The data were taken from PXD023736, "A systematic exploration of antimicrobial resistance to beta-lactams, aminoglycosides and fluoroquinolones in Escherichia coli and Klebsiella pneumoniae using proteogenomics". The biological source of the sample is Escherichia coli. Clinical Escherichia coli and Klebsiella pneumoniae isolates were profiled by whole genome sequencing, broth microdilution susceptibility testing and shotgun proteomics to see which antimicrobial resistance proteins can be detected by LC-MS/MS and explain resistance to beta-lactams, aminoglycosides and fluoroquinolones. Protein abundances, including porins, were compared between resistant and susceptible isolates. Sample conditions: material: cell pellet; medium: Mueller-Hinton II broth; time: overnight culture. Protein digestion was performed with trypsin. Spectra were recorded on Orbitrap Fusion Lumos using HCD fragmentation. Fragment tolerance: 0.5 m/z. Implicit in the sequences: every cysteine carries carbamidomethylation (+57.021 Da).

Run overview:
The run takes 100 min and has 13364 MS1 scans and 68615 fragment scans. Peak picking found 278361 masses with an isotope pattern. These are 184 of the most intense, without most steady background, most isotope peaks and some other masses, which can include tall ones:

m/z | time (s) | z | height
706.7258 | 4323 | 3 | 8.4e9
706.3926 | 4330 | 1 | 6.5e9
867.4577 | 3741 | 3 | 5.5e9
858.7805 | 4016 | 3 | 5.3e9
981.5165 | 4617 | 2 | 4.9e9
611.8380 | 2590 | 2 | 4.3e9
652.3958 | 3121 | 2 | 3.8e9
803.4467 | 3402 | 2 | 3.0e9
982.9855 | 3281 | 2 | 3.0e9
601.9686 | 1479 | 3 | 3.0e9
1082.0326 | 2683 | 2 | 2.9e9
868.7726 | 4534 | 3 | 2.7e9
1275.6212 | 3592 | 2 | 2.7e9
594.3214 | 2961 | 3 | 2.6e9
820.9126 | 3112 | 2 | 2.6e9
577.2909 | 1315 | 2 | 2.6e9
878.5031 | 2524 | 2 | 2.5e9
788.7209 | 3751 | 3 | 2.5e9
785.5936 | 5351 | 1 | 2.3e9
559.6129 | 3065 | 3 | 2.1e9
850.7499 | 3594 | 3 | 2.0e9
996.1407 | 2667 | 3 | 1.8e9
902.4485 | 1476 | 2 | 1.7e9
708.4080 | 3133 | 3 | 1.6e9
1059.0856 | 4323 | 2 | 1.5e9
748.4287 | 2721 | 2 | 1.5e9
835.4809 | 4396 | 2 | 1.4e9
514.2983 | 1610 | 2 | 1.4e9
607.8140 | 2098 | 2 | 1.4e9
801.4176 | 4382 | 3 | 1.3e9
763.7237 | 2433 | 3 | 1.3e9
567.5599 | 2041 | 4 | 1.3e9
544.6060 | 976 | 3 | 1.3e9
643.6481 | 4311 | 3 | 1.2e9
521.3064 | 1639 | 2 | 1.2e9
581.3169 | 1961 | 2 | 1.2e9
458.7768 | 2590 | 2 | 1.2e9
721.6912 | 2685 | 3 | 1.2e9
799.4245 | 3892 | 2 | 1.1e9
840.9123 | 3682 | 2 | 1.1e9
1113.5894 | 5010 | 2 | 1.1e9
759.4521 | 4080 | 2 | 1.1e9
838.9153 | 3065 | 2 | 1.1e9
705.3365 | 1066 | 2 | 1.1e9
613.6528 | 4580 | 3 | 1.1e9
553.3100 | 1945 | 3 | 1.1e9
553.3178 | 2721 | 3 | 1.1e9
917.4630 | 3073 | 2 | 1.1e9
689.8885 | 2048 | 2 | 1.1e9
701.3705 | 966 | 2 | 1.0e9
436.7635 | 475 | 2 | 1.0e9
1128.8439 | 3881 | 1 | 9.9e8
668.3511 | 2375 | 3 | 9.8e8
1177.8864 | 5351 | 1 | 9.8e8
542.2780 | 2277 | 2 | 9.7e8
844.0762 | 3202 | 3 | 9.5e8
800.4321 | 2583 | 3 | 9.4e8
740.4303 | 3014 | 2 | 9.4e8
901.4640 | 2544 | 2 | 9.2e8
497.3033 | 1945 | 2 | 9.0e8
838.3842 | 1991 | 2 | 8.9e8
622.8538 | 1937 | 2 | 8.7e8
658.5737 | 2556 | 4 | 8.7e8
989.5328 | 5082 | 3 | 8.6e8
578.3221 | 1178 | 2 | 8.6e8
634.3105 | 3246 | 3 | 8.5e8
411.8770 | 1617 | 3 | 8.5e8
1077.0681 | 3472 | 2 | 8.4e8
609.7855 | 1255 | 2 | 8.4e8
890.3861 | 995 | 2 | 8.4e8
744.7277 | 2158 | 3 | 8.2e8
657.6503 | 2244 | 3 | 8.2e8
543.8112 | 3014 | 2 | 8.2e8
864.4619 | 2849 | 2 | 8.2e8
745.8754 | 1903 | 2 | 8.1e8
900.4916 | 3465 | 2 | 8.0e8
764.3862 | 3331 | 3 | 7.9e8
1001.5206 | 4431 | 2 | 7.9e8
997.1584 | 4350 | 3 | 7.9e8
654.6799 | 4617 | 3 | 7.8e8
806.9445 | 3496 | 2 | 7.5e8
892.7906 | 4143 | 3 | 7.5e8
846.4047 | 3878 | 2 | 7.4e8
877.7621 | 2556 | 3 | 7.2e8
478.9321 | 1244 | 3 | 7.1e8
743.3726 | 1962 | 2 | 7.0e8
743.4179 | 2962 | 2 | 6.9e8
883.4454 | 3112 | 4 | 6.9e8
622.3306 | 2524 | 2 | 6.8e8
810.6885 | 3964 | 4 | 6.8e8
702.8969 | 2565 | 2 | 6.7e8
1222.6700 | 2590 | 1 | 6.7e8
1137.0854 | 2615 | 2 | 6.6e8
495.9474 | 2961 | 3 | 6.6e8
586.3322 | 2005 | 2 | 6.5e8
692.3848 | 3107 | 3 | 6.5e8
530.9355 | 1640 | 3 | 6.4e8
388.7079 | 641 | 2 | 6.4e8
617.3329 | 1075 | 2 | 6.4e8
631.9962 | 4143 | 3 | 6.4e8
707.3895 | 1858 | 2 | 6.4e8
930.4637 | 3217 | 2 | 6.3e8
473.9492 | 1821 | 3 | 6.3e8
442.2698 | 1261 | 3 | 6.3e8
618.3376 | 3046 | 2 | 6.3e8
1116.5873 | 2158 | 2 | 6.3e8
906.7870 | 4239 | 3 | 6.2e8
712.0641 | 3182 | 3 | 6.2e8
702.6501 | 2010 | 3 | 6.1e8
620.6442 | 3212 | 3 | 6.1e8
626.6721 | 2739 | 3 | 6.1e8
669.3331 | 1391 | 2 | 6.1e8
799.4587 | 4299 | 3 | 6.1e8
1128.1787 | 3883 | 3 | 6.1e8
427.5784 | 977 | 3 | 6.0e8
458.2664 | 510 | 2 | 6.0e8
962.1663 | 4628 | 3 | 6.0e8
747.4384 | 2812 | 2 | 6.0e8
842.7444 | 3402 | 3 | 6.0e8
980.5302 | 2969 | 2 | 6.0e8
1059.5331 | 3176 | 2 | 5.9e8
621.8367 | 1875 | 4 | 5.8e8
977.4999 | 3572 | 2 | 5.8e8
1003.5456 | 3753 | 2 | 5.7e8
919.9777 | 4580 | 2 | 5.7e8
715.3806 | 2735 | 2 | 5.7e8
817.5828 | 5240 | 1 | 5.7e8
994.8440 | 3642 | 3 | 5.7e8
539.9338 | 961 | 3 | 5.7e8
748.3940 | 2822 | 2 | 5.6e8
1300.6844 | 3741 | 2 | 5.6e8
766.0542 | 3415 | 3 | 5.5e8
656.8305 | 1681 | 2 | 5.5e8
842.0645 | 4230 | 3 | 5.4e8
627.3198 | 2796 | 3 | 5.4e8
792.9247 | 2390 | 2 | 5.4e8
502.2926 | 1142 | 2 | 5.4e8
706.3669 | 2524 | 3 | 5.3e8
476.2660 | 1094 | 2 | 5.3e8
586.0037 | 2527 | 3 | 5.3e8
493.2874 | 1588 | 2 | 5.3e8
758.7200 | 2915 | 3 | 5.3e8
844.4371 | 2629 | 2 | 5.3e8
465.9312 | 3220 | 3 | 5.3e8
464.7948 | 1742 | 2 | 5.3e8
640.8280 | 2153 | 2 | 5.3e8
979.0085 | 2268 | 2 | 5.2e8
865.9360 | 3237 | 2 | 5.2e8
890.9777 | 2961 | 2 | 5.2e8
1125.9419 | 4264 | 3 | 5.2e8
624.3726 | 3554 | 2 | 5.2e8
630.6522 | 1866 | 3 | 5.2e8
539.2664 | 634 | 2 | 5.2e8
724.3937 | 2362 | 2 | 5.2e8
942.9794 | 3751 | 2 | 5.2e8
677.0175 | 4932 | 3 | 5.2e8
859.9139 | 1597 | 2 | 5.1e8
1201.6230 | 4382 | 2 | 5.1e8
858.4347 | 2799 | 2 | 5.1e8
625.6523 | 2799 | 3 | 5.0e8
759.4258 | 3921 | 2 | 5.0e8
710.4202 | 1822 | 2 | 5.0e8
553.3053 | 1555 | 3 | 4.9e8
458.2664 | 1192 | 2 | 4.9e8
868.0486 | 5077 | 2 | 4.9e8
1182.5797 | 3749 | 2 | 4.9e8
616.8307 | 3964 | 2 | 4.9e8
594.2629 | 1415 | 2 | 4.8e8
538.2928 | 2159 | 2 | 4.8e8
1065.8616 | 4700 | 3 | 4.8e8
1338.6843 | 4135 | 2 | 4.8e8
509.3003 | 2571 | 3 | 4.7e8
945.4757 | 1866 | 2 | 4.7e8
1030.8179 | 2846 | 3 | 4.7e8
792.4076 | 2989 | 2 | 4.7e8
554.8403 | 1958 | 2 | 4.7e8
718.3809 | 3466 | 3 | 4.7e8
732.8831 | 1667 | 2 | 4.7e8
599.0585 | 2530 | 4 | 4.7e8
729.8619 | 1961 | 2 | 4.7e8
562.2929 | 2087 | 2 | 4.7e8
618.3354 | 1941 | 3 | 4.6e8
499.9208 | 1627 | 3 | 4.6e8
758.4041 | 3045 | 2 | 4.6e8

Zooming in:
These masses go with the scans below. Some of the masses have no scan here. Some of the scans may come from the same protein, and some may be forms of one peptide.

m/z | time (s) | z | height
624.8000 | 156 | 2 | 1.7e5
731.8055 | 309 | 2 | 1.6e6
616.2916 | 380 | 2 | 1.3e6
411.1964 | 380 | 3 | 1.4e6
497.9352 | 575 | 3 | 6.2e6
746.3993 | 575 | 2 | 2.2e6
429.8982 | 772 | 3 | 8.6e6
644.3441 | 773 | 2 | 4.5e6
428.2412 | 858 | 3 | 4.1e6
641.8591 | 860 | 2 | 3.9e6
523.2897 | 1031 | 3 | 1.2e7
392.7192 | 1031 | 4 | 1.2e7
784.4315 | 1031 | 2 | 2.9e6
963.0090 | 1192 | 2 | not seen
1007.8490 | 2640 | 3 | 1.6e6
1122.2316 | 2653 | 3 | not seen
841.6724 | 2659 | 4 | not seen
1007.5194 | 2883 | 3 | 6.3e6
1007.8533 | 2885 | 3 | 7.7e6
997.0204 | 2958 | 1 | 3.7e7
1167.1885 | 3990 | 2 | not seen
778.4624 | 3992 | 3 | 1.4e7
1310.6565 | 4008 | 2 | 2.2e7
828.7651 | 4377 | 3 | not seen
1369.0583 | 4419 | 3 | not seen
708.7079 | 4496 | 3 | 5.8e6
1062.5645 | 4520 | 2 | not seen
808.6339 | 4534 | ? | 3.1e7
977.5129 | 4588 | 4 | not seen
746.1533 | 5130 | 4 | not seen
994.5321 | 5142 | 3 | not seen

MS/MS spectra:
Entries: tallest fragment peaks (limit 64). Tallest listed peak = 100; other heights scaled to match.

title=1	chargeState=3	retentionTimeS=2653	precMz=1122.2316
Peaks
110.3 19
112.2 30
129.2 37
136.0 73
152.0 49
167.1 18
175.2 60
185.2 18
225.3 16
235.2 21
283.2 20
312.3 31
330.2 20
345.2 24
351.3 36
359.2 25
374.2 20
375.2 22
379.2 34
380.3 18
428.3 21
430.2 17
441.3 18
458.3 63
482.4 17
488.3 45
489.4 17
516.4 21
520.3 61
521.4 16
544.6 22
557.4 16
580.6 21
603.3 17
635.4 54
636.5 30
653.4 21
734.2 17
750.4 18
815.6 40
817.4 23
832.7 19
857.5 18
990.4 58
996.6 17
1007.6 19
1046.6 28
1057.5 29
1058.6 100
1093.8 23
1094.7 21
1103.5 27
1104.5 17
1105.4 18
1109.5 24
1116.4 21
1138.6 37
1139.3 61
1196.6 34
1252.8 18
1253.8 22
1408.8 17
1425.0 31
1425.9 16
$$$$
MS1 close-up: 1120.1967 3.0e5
Fragment annotation: imm(Y) = 136.0, y4 = 520.3, y1 = 175.2, y17++ = 990.4, y5 = 635.4, y14++ = 815.6, y20++ = 1138.6, b4 = 379.2, y21++ = 1196.6, y25++ = 1425.0, y18++ = 1046.6, b5 = 516.4, b11++ = 580.6, imm(H) = 110.3, y6 = 750.4, b2 = 185.2, b2-H2O = 167.1, y22++ = 1252.8, y13++ = 734.2, b6 = 603.3, y4 isotope = 521.4
Proposed sequence: IAGHHSQEIDAILGYEYGPVAVHRDDMITR as its M+1 isotope
Estimated confidence: 0.99
Protein: Glutamate 5-kinase (proB, P0A7B7)

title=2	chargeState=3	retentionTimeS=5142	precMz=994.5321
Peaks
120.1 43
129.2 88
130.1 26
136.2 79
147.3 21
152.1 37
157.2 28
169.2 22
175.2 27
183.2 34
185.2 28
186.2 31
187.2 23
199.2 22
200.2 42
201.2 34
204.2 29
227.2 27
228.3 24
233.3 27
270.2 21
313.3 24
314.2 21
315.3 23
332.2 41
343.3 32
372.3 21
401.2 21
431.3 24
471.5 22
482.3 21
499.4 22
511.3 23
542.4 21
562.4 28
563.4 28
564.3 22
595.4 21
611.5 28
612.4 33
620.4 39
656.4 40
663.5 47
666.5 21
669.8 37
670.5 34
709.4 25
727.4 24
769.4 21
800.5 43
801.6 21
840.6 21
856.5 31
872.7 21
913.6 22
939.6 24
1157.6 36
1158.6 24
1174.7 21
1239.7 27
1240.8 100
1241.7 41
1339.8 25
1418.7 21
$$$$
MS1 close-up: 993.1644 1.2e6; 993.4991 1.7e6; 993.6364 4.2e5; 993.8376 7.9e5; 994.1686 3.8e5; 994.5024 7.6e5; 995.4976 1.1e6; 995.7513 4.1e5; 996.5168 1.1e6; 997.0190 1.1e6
Fragment annotation: a2 or y1-H2O = 129.2, y7 = 663.5, imm(F) = 120.1, y8 = 800.5, y4 = 332.2, b12++ = 620.4, b13++ = 669.8, y11 = 1157.6, b6 = 612.4, b16++ = 856.5, y2-H2O = 186.2, y2 = 204.2, b2 = 157.2, y6 = 562.4, b12 = 1239.7, y13++ = 709.4, b9 = 939.6, y11 isotope = 1158.6, y5 = 431.3, y4-NH3 = 315.3, y14+++ = 511.3, b5 = 499.4, y9 = 913.6, y1 = 147.3, b6-NH3 = 595.4, b3 = 270.2, b7-NH3 = 666.5, b5-NH3 = 482.3, y8 isotope = 801.6
Proposed sequence: GVLNDLAKQEGNVILFIDELHTMVGAGK
Estimated confidence: 0.99
Protein: Chaperone protein ClpB (clpB, P63285)

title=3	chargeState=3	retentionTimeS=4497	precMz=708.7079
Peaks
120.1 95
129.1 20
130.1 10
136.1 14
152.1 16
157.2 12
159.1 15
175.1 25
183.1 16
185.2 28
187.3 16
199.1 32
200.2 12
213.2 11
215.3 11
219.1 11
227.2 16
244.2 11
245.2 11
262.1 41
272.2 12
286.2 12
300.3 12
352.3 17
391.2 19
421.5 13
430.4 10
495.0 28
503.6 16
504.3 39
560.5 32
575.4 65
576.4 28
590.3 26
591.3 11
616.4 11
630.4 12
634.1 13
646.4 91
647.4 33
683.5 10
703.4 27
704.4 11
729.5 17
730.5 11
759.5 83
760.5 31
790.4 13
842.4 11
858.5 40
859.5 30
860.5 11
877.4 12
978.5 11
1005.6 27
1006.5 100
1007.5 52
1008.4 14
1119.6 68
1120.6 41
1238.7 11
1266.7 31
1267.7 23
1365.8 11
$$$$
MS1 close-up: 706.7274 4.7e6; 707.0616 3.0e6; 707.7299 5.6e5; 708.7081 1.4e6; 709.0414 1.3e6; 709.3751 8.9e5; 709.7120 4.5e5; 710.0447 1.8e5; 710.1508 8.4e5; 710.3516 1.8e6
Fragment annotation: b9 = 1006.5, imm(F) = 120.1, y6 = 646.4, y7 = 759.5, b10 = 1119.6, y5 = 575.4, b9 isotope = 1007.5, b10 isotope = 1120.6, y2 = 262.1, y8 = 858.5, y4 = 504.3, y6 isotope = 647.4, b10++ = 560.5, y7 isotope = 760.5, b11 = 1266.7, y5 isotope = 576.4, y9 = 1005.6, b6 = 703.4, b5 = 590.3, y1 = 175.1, b11 isotope = 1267.7, a1 = 129.1, y3 = 391.2, b6++ = 352.3, y9++ or b9++ = 503.6, b7 = 790.4, b11++ = 634.1, y1-H2O = 157.2, b8 = 877.4, b5 isotope = 591.3, b6 isotope = 704.4, y2-H2O = 244.2, b12 = 1365.8, b12++ = 683.5
Proposed sequence: RGDNFISSELFVLAALESR
Estimated confidence: 0.99
Protein: Chaperone protein ClpB (clpB, P63285)

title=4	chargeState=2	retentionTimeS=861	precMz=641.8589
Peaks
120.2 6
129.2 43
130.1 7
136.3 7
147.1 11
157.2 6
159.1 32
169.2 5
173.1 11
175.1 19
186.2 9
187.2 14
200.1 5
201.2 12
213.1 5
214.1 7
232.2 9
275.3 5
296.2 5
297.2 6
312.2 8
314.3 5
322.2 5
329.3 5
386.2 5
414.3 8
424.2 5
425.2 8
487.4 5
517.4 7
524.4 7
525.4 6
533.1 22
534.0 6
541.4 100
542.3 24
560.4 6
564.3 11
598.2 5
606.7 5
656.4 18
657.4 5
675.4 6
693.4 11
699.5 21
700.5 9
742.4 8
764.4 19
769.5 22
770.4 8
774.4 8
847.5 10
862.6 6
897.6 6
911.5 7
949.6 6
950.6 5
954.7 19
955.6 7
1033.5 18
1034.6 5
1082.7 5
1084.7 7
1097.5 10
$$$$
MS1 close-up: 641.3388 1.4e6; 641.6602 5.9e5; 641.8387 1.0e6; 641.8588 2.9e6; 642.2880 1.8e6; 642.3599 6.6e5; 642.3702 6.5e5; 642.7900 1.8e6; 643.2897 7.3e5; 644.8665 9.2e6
Fragment annotation: y5 = 541.4, y5 isotope = 542.3, y7 = 769.5, y1 = 175.1, y9 = 954.7, y6 = 656.4, b10-H2O = 1033.5, b2 = 201.2, a2 = 173.1, y2 = 232.2, b3-NH3 = 312.2, y7 isotope = 770.4, b7 = 742.4, y2-H2O = 214.1, y5-NH3 = 524.4, y9 isotope = 955.6, y8 = 897.6, y1-H2O = 157.2, b3 = 329.3, y6 isotope = 657.4, y10 = 1082.7, b4 = 386.2
Proposed sequence: AEQGKLDPVIGR
Estimated confidence: 0.99
Protein: Chaperone protein ClpB (clpB, P63285)

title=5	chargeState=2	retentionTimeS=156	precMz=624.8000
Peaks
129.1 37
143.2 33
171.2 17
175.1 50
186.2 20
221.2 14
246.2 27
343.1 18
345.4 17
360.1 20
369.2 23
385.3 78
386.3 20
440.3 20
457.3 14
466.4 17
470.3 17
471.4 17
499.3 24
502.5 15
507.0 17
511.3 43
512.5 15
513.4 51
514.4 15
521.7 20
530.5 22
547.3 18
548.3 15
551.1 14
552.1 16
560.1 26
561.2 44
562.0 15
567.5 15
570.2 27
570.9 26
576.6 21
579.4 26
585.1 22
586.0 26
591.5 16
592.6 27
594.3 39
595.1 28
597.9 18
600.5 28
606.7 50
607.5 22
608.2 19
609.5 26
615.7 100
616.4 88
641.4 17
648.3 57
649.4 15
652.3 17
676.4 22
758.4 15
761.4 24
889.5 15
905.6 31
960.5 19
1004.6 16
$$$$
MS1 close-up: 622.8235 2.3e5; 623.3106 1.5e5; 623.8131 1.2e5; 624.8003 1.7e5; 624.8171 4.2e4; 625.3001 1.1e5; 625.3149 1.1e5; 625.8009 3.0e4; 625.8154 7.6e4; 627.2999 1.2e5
Fragment annotation: prec-H2O++ = 615.7, y6 = 648.3, y1 = 175.1, y10++ = 561.2, y5 = 511.3, y7 = 761.4, y3 = 369.2, y4 = 440.3, b3 = 360.1, y9 = 960.5, b3-NH3 = 343.1, b4-H2O = 470.3, y8 = 889.5, y6 isotope = 649.4
Proposed sequence: QCAQLHAAGHR
Estimated confidence: 0.90
Protein: Glutamate 5-kinase (proB, P0A7B7)

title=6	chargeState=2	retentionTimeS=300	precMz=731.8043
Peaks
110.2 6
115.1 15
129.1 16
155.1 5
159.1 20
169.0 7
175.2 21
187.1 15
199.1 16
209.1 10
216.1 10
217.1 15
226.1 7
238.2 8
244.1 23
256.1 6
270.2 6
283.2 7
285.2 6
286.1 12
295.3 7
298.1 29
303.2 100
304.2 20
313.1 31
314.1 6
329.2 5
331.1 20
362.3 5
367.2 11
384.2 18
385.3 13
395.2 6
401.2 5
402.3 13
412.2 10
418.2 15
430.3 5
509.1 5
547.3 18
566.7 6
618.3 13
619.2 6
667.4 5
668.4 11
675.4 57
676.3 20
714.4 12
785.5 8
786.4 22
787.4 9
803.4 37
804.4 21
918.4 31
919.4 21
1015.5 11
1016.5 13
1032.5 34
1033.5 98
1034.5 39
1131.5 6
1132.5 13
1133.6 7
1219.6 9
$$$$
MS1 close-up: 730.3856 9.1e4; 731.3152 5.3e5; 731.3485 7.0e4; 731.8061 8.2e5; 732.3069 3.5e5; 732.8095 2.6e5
Fragment annotation: y2 = 303.2, y9 = 1033.5, y6 = 675.4, y9 isotope = 1034.5, y7 = 803.4, y8 = 918.4, b4-H2O = 313.1, b3 = 244.1, y7-NH3 = 786.4, y1 = 175.2, y7 isotope = 804.4, y8 isotope = 919.4, y6 isotope = 676.3, b4 = 331.1, y4 = 547.3, y3 = 418.2, b2 = 115.1, y10 = 1132.5, y9-NH3 = 1016.5, y7++ or a5 = 402.3, y5 = 618.3, y2-NH3 = 286.1, y9-H2O = 1015.5, b5-H2O = 412.2, a3 = 216.1, y7-NH3 isotope = 787.4, y11 = 1219.6, b3-H2O = 226.1, y10 isotope = 1133.6, y10++ = 566.7, y2-H2O = 285.2, y5 isotope = 619.2, y3-NH3 = 401.2, b5 = 430.3
Proposed sequence: GGESVN(deam)DQGAEDQR
Estimated confidence: 0.80
Lower-ranked matches: GGESVNDQ(deam)GAEDQR - 0.10
Protein: Chaperone protein ClpB (clpB, P63285)

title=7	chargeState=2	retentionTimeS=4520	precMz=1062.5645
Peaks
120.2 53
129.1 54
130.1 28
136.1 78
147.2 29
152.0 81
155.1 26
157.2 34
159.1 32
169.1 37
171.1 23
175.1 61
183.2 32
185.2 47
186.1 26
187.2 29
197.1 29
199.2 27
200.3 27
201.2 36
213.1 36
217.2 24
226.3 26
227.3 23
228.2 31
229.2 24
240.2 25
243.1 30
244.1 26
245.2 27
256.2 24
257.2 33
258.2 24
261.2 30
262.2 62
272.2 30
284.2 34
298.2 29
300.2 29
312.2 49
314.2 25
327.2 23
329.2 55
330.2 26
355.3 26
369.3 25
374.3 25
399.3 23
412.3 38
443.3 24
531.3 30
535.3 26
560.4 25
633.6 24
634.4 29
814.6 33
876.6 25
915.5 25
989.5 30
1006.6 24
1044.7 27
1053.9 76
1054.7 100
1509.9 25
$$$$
The same neutral mass as scan 3, at another charge and at about the same time. Shared peaks include scan 3's b9, y1 and y2.
Fragment annotation: prec-H2O++ = 1053.9, y2 = 262.2, y1 = 175.1, b3 = 329.2, a1 = 129.1, imm(F) = 120.2, b3-NH3 = 312.2, y1-H2O = 157.2, b9-NH3 = 989.5, b2-NH3 = 197.1, y2-NH3 = 245.2, y3-NH3 = 374.3, b4 = 443.3, b9 = 1006.6
Proposed sequence: RGDNFISSELFVLAALESR
Estimated confidence: 0.90
Protein: Chaperone protein ClpB (clpB, P63285)

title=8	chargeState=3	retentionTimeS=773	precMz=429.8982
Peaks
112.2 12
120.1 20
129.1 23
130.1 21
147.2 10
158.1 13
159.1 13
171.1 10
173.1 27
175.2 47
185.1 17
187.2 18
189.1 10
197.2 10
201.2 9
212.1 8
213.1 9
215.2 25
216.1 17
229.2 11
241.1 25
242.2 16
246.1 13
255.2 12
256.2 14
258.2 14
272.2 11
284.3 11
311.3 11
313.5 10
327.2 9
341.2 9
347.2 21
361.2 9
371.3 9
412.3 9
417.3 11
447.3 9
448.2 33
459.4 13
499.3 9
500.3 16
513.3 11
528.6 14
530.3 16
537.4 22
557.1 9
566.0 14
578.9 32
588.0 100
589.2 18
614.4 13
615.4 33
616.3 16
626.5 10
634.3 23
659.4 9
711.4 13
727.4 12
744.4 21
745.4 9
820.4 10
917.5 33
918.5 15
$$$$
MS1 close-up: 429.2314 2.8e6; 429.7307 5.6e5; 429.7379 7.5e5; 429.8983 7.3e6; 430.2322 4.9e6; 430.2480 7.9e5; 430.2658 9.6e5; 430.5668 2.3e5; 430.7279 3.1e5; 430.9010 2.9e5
Fragment annotation: y10++ = 588.0, y1 = 175.2, y4 = 448.2, y8 = 917.5, y10-H2O++ = 578.9, b2 = 215.2, y6 = 634.3, y9++ = 537.4, y3 = 347.2, a2 = 187.2, y8 isotope = 918.5, y2 = 246.1, b6 = 711.4, y8++ = 459.4, y1-NH3 = 158.1, y7 = 820.4, b2-H2O = 197.2, b3 = 371.3
Proposed sequence: LTRPWGETTAR
Estimated confidence: 0.99
Protein: 1-deoxyxylulose-5-phosphate synthase YajO (yajO, P77735)

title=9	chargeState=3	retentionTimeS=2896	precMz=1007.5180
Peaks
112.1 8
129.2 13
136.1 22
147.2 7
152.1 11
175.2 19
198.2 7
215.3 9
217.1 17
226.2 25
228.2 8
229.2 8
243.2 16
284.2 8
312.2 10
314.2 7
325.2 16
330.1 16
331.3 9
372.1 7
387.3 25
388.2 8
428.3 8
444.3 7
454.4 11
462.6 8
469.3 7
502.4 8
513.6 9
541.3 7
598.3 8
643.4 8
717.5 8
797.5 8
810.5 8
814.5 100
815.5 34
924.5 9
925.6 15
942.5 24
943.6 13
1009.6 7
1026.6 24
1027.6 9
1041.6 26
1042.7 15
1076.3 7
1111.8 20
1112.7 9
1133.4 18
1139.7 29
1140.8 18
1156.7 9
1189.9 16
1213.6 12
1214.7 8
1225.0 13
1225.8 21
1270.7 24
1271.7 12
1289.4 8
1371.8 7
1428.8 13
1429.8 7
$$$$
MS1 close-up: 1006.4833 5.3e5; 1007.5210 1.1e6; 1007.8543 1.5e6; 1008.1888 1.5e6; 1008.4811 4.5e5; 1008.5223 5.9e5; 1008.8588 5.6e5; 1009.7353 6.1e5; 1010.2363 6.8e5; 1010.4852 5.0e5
Fragment annotation: y7 = 814.5, y7 isotope = 815.5, b10 = 1139.7, y9 = 1041.6, y3 = 387.3, y8 = 942.5, y12 = 1270.7, b9 = 1026.6, y1 = 175.2, b10 isotope = 1140.8, y21++ = 1133.4, b2 = 217.1, y22++ = 1189.9, b3 = 330.1, y8-NH3 = 925.6, y9 isotope = 1042.7, y14 = 1428.8, y23++ = 1225.0, y8 isotope = 943.6, y12 isotope = 1271.7, y11 = 1213.6, b3-H2O = 312.2, b9 isotope = 1027.6, y10 = 1156.7, b6 = 643.4, y4 = 502.4, y3 isotope = 388.2, y6 = 717.5, y11 isotope = 1214.7, y24++ = 1289.4, y13 = 1371.8, b4 = 444.3, b9-NH3 = 1009.6, y20++ = 1076.3, y14 isotope = 1429.8
Proposed sequence: TDINQALNRLPQVEGTGGDVQPSQDLVR
Estimated confidence: 0.99
Protein: Chaperone protein ClpB (clpB, P63285)

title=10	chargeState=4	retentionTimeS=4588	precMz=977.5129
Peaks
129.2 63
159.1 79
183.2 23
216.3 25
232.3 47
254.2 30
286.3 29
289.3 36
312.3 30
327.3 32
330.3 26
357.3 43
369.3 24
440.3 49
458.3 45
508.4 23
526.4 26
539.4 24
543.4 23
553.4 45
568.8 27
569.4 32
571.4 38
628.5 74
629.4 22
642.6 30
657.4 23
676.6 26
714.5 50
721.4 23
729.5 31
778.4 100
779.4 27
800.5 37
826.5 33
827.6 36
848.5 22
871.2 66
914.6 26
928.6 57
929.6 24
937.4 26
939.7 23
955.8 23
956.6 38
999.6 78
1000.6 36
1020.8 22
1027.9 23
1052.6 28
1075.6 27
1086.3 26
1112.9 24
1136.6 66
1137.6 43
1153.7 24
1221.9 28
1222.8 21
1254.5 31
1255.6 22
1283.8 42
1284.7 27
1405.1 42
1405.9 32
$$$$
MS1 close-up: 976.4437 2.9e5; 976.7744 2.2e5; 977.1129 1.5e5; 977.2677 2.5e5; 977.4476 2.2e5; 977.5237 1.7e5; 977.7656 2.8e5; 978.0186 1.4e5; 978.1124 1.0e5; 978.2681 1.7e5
Fragment annotation: y5 = 628.5, b2 = 129.2, b5-H2O = 440.3, b6-H2O = 553.4, b5 = 458.3, b4 = 357.3, y10 = 1137.6, b6 = 571.4, y18++ = 956.6, y7 = 800.5, y2 = 289.3, y9 = 1000.6, b9 = 826.5, y10++ = 569.4, y6 = 729.5, b6++ = 286.3, y11 = 1284.7, y27+++ = 937.4, b15++ = 676.6, y8 = 929.6, a6 = 543.4, y5 isotope = 629.4
Proposed sequence: AGIDTIIAAGSKPGVIGDVMEGISVGTLFHAQ(deam)ATPLENR
Estimated confidence: 0.50
Lower-ranked matches: AGIDTIIAAGSKPGVIGDVMEGISVGTLFHAQATPLENR as its M+1 isotope - 0.20
Protein: Glutamate 5-kinase (proB, P0A7B7), if the peptide is right

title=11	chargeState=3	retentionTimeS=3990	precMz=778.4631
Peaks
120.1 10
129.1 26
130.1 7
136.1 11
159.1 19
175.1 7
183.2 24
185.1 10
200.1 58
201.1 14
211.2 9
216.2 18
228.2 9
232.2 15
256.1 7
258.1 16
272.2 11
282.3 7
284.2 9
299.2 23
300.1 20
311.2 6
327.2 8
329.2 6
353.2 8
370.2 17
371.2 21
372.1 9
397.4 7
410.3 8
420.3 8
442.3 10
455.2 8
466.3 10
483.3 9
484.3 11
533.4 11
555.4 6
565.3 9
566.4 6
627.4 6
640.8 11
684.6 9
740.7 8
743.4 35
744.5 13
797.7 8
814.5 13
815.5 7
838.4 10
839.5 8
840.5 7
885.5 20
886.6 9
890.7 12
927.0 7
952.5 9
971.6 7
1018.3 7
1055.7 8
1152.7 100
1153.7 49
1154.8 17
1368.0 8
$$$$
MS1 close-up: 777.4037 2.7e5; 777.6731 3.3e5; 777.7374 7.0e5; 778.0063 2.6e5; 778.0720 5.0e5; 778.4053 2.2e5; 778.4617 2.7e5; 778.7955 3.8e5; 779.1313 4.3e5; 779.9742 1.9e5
Fragment annotation: y12 = 1152.7, b2 = 200.1, y12 isotope = 1153.7, y7 = 743.4, b2-NH3 = 183.2, b3 = 299.2, y9 = 885.5, imm(W) = 159.1, b4 = 370.2, y7 isotope = 744.5, y8 = 814.5, y17++ = 890.7, y13++ = 640.8, y5 = 533.4, b5-NH3 = 466.3, y14++ = 684.6, y9 isotope = 886.6, b5 = 483.3, y11 = 1055.7, b4-NH3 = 353.2, a5 = 455.2, y16++ = 797.7, y4 = 420.3, y20++ = 1018.3, b3-NH3 = 282.3, y1 = 175.1, y8 isotope = 815.5
Proposed sequence: AQVALAWLLSKPGIAAPIIGTSR
Estimated confidence: 0.99
Protein: 1-deoxyxylulose-5-phosphate synthase YajO (yajO, P77735)

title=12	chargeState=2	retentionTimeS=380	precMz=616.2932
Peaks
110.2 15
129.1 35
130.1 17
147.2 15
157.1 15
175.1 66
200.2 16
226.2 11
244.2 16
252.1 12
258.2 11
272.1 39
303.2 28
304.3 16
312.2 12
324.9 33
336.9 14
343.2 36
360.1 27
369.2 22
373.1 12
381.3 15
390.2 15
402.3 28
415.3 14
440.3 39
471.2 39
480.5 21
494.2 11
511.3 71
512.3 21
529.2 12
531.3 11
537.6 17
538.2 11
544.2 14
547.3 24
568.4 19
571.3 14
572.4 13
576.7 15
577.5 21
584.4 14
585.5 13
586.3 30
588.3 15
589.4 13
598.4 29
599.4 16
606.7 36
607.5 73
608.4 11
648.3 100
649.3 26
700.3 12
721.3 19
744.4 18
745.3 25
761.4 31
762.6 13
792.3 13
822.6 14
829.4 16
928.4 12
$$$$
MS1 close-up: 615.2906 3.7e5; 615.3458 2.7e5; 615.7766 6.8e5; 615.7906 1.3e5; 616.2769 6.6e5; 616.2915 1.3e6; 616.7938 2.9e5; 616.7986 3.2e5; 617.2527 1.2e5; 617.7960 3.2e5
Compared with scan 5, the neutral mass is about 17.01 Da lighter. The peaks in common include scan 5's y1, y3, y4, y5, y6 and y7. Shifted by that mass: scan 5's b3 to 343.2.
Fragment annotation: y6 = 648.3, prec-H2O++ = 607.5, y5 = 511.3, y1 = 175.1, b2 = 272.1, y4 = 440.3, b4 = 471.2, b3 = 343.2, y6++ = 324.9, y7 = 761.4, y6 isotope = 649.3, y3 = 369.2, y5 isotope = 512.3, b6 = 721.3, a2 = 244.2, y7++ = 381.3, imm(H) = 110.2, y1-H2O = 157.1, b5 = 584.4, b7 = 792.3, y7 isotope = 762.6, y2 = 312.2, y5-NH3 = 494.2
Proposed sequence: (pyro)-QCAQLHAAGHR
Estimated confidence: 0.99
Protein: Glutamate 5-kinase (proB, P0A7B7)

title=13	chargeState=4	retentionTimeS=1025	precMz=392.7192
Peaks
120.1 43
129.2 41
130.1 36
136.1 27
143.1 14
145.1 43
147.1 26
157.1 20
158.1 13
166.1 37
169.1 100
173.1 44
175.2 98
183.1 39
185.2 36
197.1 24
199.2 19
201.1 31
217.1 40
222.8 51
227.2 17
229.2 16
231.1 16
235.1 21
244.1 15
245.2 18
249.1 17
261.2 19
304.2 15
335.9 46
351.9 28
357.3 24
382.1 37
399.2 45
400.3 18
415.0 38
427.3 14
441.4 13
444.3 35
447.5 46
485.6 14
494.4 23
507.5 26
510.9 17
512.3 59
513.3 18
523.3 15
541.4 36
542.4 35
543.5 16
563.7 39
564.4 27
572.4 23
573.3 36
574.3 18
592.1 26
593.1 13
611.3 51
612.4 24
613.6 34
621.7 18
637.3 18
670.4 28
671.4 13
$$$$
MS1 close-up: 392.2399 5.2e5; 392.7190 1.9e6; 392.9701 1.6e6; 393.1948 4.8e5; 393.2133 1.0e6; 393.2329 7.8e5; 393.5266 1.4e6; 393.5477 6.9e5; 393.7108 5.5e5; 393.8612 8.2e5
Fragment annotation: y1 = 175.2, y11+++ = 447.5, y10+++ = 415.0, y9+++ = 382.1, y4 = 573.3, y3 = 444.3, a2 = 201.1, y11++ = 670.4, y5++ = 351.9, y9++ = 572.4, y4 isotope = 574.3, b2 = 229.2, y3-NH3 = 427.3
Proposed sequence: LDPVIGRDEEIRR
Estimated confidence: 0.99
Protein: Chaperone protein ClpB (clpB, P63285)

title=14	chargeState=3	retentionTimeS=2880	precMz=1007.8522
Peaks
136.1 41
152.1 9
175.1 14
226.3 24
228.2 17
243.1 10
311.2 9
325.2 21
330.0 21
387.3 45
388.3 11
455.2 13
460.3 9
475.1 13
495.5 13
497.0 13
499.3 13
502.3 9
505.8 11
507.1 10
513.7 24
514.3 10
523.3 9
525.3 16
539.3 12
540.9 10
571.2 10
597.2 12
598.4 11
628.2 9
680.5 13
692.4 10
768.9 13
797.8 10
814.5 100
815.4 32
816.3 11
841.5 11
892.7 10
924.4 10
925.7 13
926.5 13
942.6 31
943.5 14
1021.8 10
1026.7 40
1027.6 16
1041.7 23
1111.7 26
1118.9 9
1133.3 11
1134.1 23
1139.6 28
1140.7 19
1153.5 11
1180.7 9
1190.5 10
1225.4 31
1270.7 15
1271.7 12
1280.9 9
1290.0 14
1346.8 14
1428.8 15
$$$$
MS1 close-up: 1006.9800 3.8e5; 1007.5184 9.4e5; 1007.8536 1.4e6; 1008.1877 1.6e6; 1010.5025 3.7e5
Fragment annotation: y7 = 814.5, y3 = 387.3, y7 isotope = 815.4, y23++ = 1225.4, y8 = 942.6, y10-NH3 = 1139.6, y9 = 1041.7, y21++ = 1134.1, y12 = 1270.7, y14 = 1428.8, y25++ = 1346.8, y24++ = 1290.0, y1 = 175.1, y8 isotope = 943.5, y12 isotope = 1271.7, y3 isotope = 388.3, b9++ = 514.3, y22++ = 1190.5, b14++ = 797.8, b10++ = 571.2, y4 = 502.3, y24-H2O++ = 1280.9
Proposed sequence: TDINQALN(deam)RLPQVEGTGGDVQPSQDLVR
Estimated confidence: 0.40
Lower-ranked matches: TDINQALNRLPQVEGTGGDVQPSQDLVR as its M+1 isotope - 0.35; TDIN(deam)QALNRLPQVEGTGGDVQPSQDLVR - 0.10; TDINQ(deam)ALNRLPQVEGTGGDVQPSQDLVR - 0.10
Protein: Chaperone protein ClpB (clpB, P63285)

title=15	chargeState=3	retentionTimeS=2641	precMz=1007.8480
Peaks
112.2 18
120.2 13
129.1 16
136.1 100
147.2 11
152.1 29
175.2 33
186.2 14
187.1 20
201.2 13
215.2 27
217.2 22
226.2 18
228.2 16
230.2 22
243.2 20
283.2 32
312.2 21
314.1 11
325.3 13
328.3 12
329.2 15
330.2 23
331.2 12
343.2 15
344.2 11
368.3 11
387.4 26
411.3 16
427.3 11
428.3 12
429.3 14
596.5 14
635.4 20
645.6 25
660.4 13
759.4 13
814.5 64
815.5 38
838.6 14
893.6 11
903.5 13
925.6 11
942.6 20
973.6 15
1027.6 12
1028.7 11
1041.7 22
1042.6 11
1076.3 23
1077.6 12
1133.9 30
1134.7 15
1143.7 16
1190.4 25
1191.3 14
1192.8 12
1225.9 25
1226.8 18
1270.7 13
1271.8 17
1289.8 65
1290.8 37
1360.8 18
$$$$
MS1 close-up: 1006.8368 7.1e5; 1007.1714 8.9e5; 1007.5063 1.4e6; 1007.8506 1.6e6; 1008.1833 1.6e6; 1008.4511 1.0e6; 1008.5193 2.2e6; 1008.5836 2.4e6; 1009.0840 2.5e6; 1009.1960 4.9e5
Relative to scan 9, this peptide measures about 0.99 Da heavier. Recurring here: that scan's y7, y8, y9, y12, y20++, y21++, y22++ and y24++.
Fragment annotation: y24++ = 1289.8, y7 = 814.5, y7 isotope = 815.5, y1 = 175.2, y21++ = 1133.9, y3 = 387.4, y23++ = 1225.9, y22++ = 1190.4, b3 = 330.2, y20++ = 1076.3, b2 = 217.2, y9 = 1041.7, b3-H2O = 312.2, y8 = 942.6, y12 = 1270.7, b9 = 1027.6, y9 isotope = 1042.6, y8-NH3 = 925.6
Proposed sequence: TDINQALN(deam)RLPQVEGTGGDVQPSQDLVR
Estimated confidence: 0.90
Protein: Chaperone protein ClpB (clpB, P63285)

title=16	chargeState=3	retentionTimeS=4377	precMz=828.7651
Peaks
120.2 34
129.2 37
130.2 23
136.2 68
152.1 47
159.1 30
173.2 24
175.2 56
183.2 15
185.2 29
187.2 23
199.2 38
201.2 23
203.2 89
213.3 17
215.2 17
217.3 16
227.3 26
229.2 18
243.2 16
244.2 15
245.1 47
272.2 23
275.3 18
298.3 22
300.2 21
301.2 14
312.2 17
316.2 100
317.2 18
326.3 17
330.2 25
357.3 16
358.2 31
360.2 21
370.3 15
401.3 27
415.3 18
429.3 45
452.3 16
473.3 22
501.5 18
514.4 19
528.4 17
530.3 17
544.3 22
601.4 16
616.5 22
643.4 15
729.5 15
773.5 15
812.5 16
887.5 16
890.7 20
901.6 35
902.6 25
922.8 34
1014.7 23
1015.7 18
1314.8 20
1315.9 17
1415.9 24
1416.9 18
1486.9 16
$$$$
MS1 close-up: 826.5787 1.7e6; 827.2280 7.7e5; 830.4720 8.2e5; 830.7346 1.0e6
Fragment annotation: y1 = 175.2, b3-H2O = 429.3, y9 = 901.6, imm(F) = 120.2, imm(W) = 159.1, y9 isotope = 902.6, a2 = 272.2, b2 = 300.2, y4 = 530.3, y5 = 601.4, y7 = 773.5
Proposed sequence: WIFGAPPAGEITVDEGATAAILER
Estimated confidence: 0.90
Protein: Glutamate 5-kinase (proB, P0A7B7)

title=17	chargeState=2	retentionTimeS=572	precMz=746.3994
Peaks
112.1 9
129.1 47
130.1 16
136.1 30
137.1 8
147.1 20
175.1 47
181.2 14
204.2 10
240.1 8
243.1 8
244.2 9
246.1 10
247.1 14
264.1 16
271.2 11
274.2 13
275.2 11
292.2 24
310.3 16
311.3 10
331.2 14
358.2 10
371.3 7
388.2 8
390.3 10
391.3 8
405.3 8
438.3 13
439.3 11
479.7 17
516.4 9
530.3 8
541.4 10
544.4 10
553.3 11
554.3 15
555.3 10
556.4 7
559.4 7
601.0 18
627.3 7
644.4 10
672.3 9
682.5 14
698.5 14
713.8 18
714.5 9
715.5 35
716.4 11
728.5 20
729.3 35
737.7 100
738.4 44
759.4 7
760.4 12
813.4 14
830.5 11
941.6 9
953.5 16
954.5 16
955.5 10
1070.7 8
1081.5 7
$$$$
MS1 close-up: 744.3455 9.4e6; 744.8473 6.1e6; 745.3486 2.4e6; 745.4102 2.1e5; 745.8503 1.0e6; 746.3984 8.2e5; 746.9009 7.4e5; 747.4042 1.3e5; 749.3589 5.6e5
Fragment annotation: prec-H2O++ = 737.7, y1 = 175.1, y6 = 715.5, imm(Y) = 136.1, b2 = 292.2, y10++ = 601.0, a2 = 264.1, y2 = 331.2, y11++ = 682.5, y7-NH3 = 813.4, y6-NH3 = 698.5, b2-H2O = 274.2, b6-NH3 = 760.4, y7 = 830.5, y6 isotope = 716.4, y5 or b5-H2O = 644.4, y9++ = 544.4, y6++ = 358.2, b4-H2O = 516.4, y8-NH3 = 941.6, b3-NH3 = 388.2, b3 = 405.3, y9-NH3 = 1070.7, b6-H2O = 759.4, y5-NH3 = 627.3
Proposed sequence: QYIEKDAALERR
Estimated confidence: 0.99
Protein: Chaperone protein ClpB (clpB, P63285)

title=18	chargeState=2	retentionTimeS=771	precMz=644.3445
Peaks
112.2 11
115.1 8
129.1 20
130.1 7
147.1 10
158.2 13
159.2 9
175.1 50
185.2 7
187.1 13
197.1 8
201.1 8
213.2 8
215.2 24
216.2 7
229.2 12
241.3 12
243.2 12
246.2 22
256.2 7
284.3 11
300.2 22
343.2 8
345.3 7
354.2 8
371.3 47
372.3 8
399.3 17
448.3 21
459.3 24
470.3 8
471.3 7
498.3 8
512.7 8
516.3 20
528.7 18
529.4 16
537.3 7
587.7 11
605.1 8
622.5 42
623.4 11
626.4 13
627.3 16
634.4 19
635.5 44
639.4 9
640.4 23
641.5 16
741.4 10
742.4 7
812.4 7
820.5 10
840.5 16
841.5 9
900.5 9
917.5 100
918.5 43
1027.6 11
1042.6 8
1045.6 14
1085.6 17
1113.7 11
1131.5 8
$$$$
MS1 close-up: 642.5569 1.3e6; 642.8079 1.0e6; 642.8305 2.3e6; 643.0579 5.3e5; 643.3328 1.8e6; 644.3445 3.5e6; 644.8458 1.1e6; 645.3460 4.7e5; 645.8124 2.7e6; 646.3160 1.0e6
The same neutral mass as scan 8, in a different charge state and at about the same time. Recurring here: that scan's y1, y2, y4, y6, y7, y8, y8++ and y9++.
Fragment annotation: y8 = 917.5, y1 = 175.1, b3 = 371.3, prec-H2O++ = 635.5, y8 isotope = 918.5, b2 = 215.2, y8++ = 459.3, y2 = 246.2, y4 = 448.3, y6 = 634.4, a10 = 1085.6, b7 = 840.5, y1-NH3 = 158.2, a5 = 626.4, a2 = 187.1, y2-NH3 = 229.2, b10 = 1113.7, y7 = 820.5, y8-NH3 = 900.5, imm(W) = 159.2, b7 isotope = 841.5, a3 = 343.2, b2-H2O = 197.1, b3 isotope = 372.3, b3-NH3 = 354.2, b9 = 1042.6, y9++ = 537.3, a7 = 812.4
Proposed sequence: LTRPWGETTAR
Estimated confidence: 0.99
Protein: 1-deoxyxylulose-5-phosphate synthase YajO (yajO, P77735)

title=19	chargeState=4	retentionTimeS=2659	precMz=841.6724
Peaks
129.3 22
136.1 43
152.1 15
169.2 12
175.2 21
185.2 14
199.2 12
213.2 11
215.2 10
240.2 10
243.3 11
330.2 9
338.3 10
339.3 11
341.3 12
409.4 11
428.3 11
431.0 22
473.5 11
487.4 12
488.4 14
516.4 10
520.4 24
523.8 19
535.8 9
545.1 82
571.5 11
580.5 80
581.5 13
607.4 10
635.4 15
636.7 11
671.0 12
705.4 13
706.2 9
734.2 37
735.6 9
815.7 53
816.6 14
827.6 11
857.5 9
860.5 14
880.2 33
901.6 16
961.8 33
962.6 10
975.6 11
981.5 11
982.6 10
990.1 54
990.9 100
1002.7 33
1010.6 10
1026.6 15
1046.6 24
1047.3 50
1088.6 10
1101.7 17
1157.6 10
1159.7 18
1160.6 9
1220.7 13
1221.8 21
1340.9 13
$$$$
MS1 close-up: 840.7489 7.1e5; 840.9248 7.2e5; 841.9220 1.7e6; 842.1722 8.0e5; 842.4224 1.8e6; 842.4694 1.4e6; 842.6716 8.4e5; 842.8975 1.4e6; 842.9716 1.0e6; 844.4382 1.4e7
Fragment annotation: b10++ = 545.1, b11++ = 580.5, y17++ = 990.1, y14++ = 815.7, imm(Y) = 136.1, y13++ = 734.2, y16++ = 961.8, y15++ = 880.2, y4 = 520.4, y18++ = 1046.6, b8++ = 431.0, y1 = 175.2, b11 = 1159.7, y5 = 635.4, b19++ or y8-NH3 = 1026.6, b8 = 860.5, a5 = 488.4, b2 = 185.2, y12++ = 705.4, b23-H2O++ = 1220.7, b9++ = 487.4, y10++ = 607.4, b5 = 516.4, b10 = 1088.6, b11 isotope = 1160.6
Proposed sequence: IAGHHSQEIDAILGYEYGPVAVHRDDMITR
Estimated confidence: 0.99
Protein: Glutamate 5-kinase (proB, P0A7B7)

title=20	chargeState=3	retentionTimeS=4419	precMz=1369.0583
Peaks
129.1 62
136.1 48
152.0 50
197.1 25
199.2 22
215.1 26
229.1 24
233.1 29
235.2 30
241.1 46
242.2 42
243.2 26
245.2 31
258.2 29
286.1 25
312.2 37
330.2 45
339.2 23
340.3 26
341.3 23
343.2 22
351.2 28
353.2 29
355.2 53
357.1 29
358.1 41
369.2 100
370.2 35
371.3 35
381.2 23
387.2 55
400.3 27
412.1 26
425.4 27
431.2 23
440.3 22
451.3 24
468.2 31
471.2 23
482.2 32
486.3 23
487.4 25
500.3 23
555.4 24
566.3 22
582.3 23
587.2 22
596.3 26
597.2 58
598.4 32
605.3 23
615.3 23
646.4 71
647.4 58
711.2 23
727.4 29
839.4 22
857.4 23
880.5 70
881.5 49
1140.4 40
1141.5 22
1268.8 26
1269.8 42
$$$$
Fragment annotation: b3-H2O = 369.2, y6 = 646.4, y8 = 880.5, y1-H2O = 129.1, b5-H2O = 597.2, b3 = 387.2, y8 isotope = 881.5, imm(Y) = 136.1, b2-H2O = 241.1, y20++ = 1140.4, b3-H2O isotope = 370.2, b4-H2O = 482.2, b6-NH3 = 727.4, y3 = 351.2, y11 = 1268.8, b5 = 615.3, b4 = 500.3, b7 = 857.4, a5 = 587.2, b7-H2O = 839.4
Proposed sequence: EEQLDELLNAVDITLKPEQIAELETPYKPHPVVGFK as its M+2 isotope
Estimated confidence: 0.55
Lower-ranked matches: EEQLDELLN(deam)AVDITLKPEQIAELETPYKPHPVVGFK as its M+1 isotope - 0.30
Protein: 1-deoxyxylulose-5-phosphate synthase YajO (yajO, P77735)

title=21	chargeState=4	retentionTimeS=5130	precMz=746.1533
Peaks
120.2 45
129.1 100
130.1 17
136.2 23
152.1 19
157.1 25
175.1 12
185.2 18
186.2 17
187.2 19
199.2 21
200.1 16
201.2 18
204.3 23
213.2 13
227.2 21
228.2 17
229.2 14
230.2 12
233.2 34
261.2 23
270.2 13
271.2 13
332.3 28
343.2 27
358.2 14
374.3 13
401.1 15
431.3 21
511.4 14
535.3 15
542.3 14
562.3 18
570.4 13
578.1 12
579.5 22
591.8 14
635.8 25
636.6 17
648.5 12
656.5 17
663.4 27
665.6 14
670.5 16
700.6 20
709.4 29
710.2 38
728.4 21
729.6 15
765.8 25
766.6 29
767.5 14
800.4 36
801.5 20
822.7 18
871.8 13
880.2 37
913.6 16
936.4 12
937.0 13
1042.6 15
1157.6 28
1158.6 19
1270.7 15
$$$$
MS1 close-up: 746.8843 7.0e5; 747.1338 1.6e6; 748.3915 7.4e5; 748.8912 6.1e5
Same neutral mass as scan 2, at another charge and at about the same time. The peaks in common include that scan's y4, y5, y6, y7, y8, y9, y11 and y13++.
Fragment annotation: a2 or y1-H2O = 129.1, imm(F) = 120.2, y8 = 800.4, y13++ = 709.4, y11 = 1157.6, y4 = 332.3, y7 = 663.4, y14++ = 765.8, b2 = 157.1, y12++ = 635.8, y2 = 204.3, y11++ = 579.5, y5 = 431.3, y8 isotope = 801.5, y11 isotope = 1158.6, y2-NH3 = 187.2, y6 = 562.3, y15++ = 822.7, y9 = 913.6, y12 = 1270.7, y10 = 1042.6, b3 = 270.2
Proposed sequence: GVLNDLAKQEGNVILFIDELHTMVGAGK
Estimated confidence: 0.99
Protein: Chaperone protein ClpB (clpB, P63285)

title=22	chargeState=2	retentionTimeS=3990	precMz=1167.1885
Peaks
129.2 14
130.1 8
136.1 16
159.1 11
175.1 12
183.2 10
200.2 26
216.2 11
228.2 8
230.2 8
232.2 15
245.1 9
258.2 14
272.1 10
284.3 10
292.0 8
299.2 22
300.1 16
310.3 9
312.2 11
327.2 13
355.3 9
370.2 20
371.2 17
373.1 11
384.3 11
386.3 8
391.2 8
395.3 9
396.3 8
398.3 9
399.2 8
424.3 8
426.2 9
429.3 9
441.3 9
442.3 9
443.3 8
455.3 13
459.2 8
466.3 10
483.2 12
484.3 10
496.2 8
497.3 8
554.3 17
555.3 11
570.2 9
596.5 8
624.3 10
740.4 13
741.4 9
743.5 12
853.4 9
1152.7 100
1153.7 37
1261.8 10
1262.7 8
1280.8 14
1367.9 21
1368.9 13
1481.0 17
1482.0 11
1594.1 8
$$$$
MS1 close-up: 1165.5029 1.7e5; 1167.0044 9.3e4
The same neutral mass as scan 11, at another charge and at about the same time. The peaks in common include scan 11's b2, b3, b4, b5, y1, y7 and y12.
Fragment annotation: y12 = 1152.7, y12 isotope = 1153.7, b2 = 200.2, b3 = 299.2, y14 = 1367.9, b4 = 370.2, b6 = 554.3, y15 = 1481.0, y13 = 1280.8, b7 = 740.4, y14 isotope = 1368.9, a5 = 455.3, y7 = 743.5, b5 = 483.2, y1 = 175.1, y15 isotope = 1482.0, imm(W) = 159.1, b12-NH3 = 1261.8, b5-NH3 = 466.3, b2-NH3 = 183.2, y2-NH3 = 245.1, b8 = 853.4, y16 = 1594.1
Proposed sequence: AQVALAWLLSKPGIAAPIIGTSR
Estimated confidence: 0.99
Protein: 1-deoxyxylulose-5-phosphate synthase YajO (yajO, P77735)

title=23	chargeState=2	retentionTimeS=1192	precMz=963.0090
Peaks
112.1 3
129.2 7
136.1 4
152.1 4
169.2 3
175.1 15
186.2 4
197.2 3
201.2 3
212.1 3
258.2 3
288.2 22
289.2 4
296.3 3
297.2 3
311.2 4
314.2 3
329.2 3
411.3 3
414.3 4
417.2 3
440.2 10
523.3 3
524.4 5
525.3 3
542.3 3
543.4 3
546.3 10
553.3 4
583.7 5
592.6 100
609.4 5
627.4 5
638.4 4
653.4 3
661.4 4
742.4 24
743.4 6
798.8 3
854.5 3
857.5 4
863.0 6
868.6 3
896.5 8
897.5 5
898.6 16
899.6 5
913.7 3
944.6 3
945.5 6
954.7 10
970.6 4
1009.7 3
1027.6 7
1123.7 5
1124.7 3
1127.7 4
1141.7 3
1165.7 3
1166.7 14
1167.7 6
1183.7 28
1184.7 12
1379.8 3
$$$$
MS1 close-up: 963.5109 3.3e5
Relative to scan 4, the neutral mass is about 642.30 Da heavier. Shared peaks include that scan's b2, b3, b7 and y1. Shifted by that mass: that scan's y5 to 1183.7 (y10 here).
Fragment annotation: y10++ = 592.6, y10 = 1183.7, b7 = 742.4, y2 = 288.2, y1 = 175.1, y10-NH3 = 1166.7, y10 isotope = 1184.7, y4 = 546.3, y10-NH3 isotope = 1167.7, b7 isotope = 743.4, y15++ = 863.0, b6 = 627.4, b6-H2O = 609.4, b3-H2O = 311.2, y5 = 661.4, y7-NH3 = 857.5, y8-NH3 = 970.6, b3 = 329.2, y10-H2O = 1165.7, b2 = 201.2, b13 = 1379.8, y3 = 417.2
Proposed sequence: AEQGKLDPVIGRDEEIR
Estimated confidence: 0.99
Protein: Chaperone protein ClpB (clpB, P63285)

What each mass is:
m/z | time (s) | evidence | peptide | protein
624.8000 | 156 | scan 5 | QCAQLHAAGHR | proB
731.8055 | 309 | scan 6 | GGESVN(deam)DQGAEDQR (site uncertain) | clpB
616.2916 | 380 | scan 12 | (pyro)-QCAQLHAAGHR | proB
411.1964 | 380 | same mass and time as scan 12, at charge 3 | (pyro)-QCAQLHAAGHR | proB
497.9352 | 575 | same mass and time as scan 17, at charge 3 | QYIEKDAALERR | clpB
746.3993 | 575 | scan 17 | QYIEKDAALERR | clpB
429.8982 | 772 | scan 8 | LTRPWGETTAR | yajO
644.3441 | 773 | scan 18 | LTRPWGETTAR | yajO
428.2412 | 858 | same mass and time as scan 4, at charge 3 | AEQGKLDPVIGR | clpB
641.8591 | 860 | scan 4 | AEQGKLDPVIGR | clpB
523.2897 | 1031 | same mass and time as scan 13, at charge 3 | LDPVIGRDEEIRR | clpB
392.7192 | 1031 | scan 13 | LDPVIGRDEEIRR | clpB
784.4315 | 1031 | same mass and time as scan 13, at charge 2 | LDPVIGRDEEIRR | clpB
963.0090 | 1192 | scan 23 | AEQGKLDPVIGRDEEIR | clpB
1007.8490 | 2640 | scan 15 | TDINQALN(deam)RLPQVEGTGGDVQPSQDLVR | clpB
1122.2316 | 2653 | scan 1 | IAGHHSQEIDAILGYEYGPVAVHRDDMITR as its M+1 isotope | proB
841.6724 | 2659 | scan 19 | IAGHHSQEIDAILGYEYGPVAVHRDDMITR | proB
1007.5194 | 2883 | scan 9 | TDINQALNRLPQVEGTGGDVQPSQDLVR | clpB
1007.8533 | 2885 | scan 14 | TDINQALN(deam)RLPQVEGTGGDVQPSQDLVR (modification uncertain) | clpB
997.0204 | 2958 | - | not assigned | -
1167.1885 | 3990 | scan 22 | AQVALAWLLSKPGIAAPIIGTSR | yajO
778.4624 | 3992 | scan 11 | AQVALAWLLSKPGIAAPIIGTSR | yajO
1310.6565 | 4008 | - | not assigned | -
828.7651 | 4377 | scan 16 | WIFGAPPAGEITVDEGATAAILER | proB
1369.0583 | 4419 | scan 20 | EEQLDELLNAVDITLKPEQIAELETPYKPHPVVGFK as its M+2 isotope (uncertain) | yajO
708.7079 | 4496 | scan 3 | RGDNFISSELFVLAALESR | clpB
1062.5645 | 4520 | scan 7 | RGDNFISSELFVLAALESR | clpB
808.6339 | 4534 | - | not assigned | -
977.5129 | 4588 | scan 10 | AGIDTIIAAGSKPGVIGDVMEGISVGTLFHAQ(deam)ATPLENR (uncertain) | proB, if the peptide is right
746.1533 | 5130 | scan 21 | GVLNDLAKQEGNVILFIDELHTMVGAGK | clpB
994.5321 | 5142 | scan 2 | GVLNDLAKQEGNVILFIDELHTMVGAGK | clpB

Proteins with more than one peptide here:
- Scans 1, 5, 12, 16 and 19: 3 peptides of Glutamate 5-kinase (proB, P0A7B7). These scans cover residues 34-44, 268-291 and 338-367 of its 367 residues. Scan 10 may belong here too.
- Scans 2, 3, 4, 6, 7, 9, 13, 14, 15, 17, 21 and 23: 8 peptides of Chaperone protein ClpB (clpB, P63285). These scans cover residues 62-89, 101-119, 145-158, 172-189, 261-288 and 321-332 of its 857 residues.
- Scans 8, 11, 18, 20 and 22: 3 peptides of 1-deoxyxylulose-5-phosphate synthase YajO (yajO, P77735). These scans cover residues 219-229 and 266-324 of its 324 residues.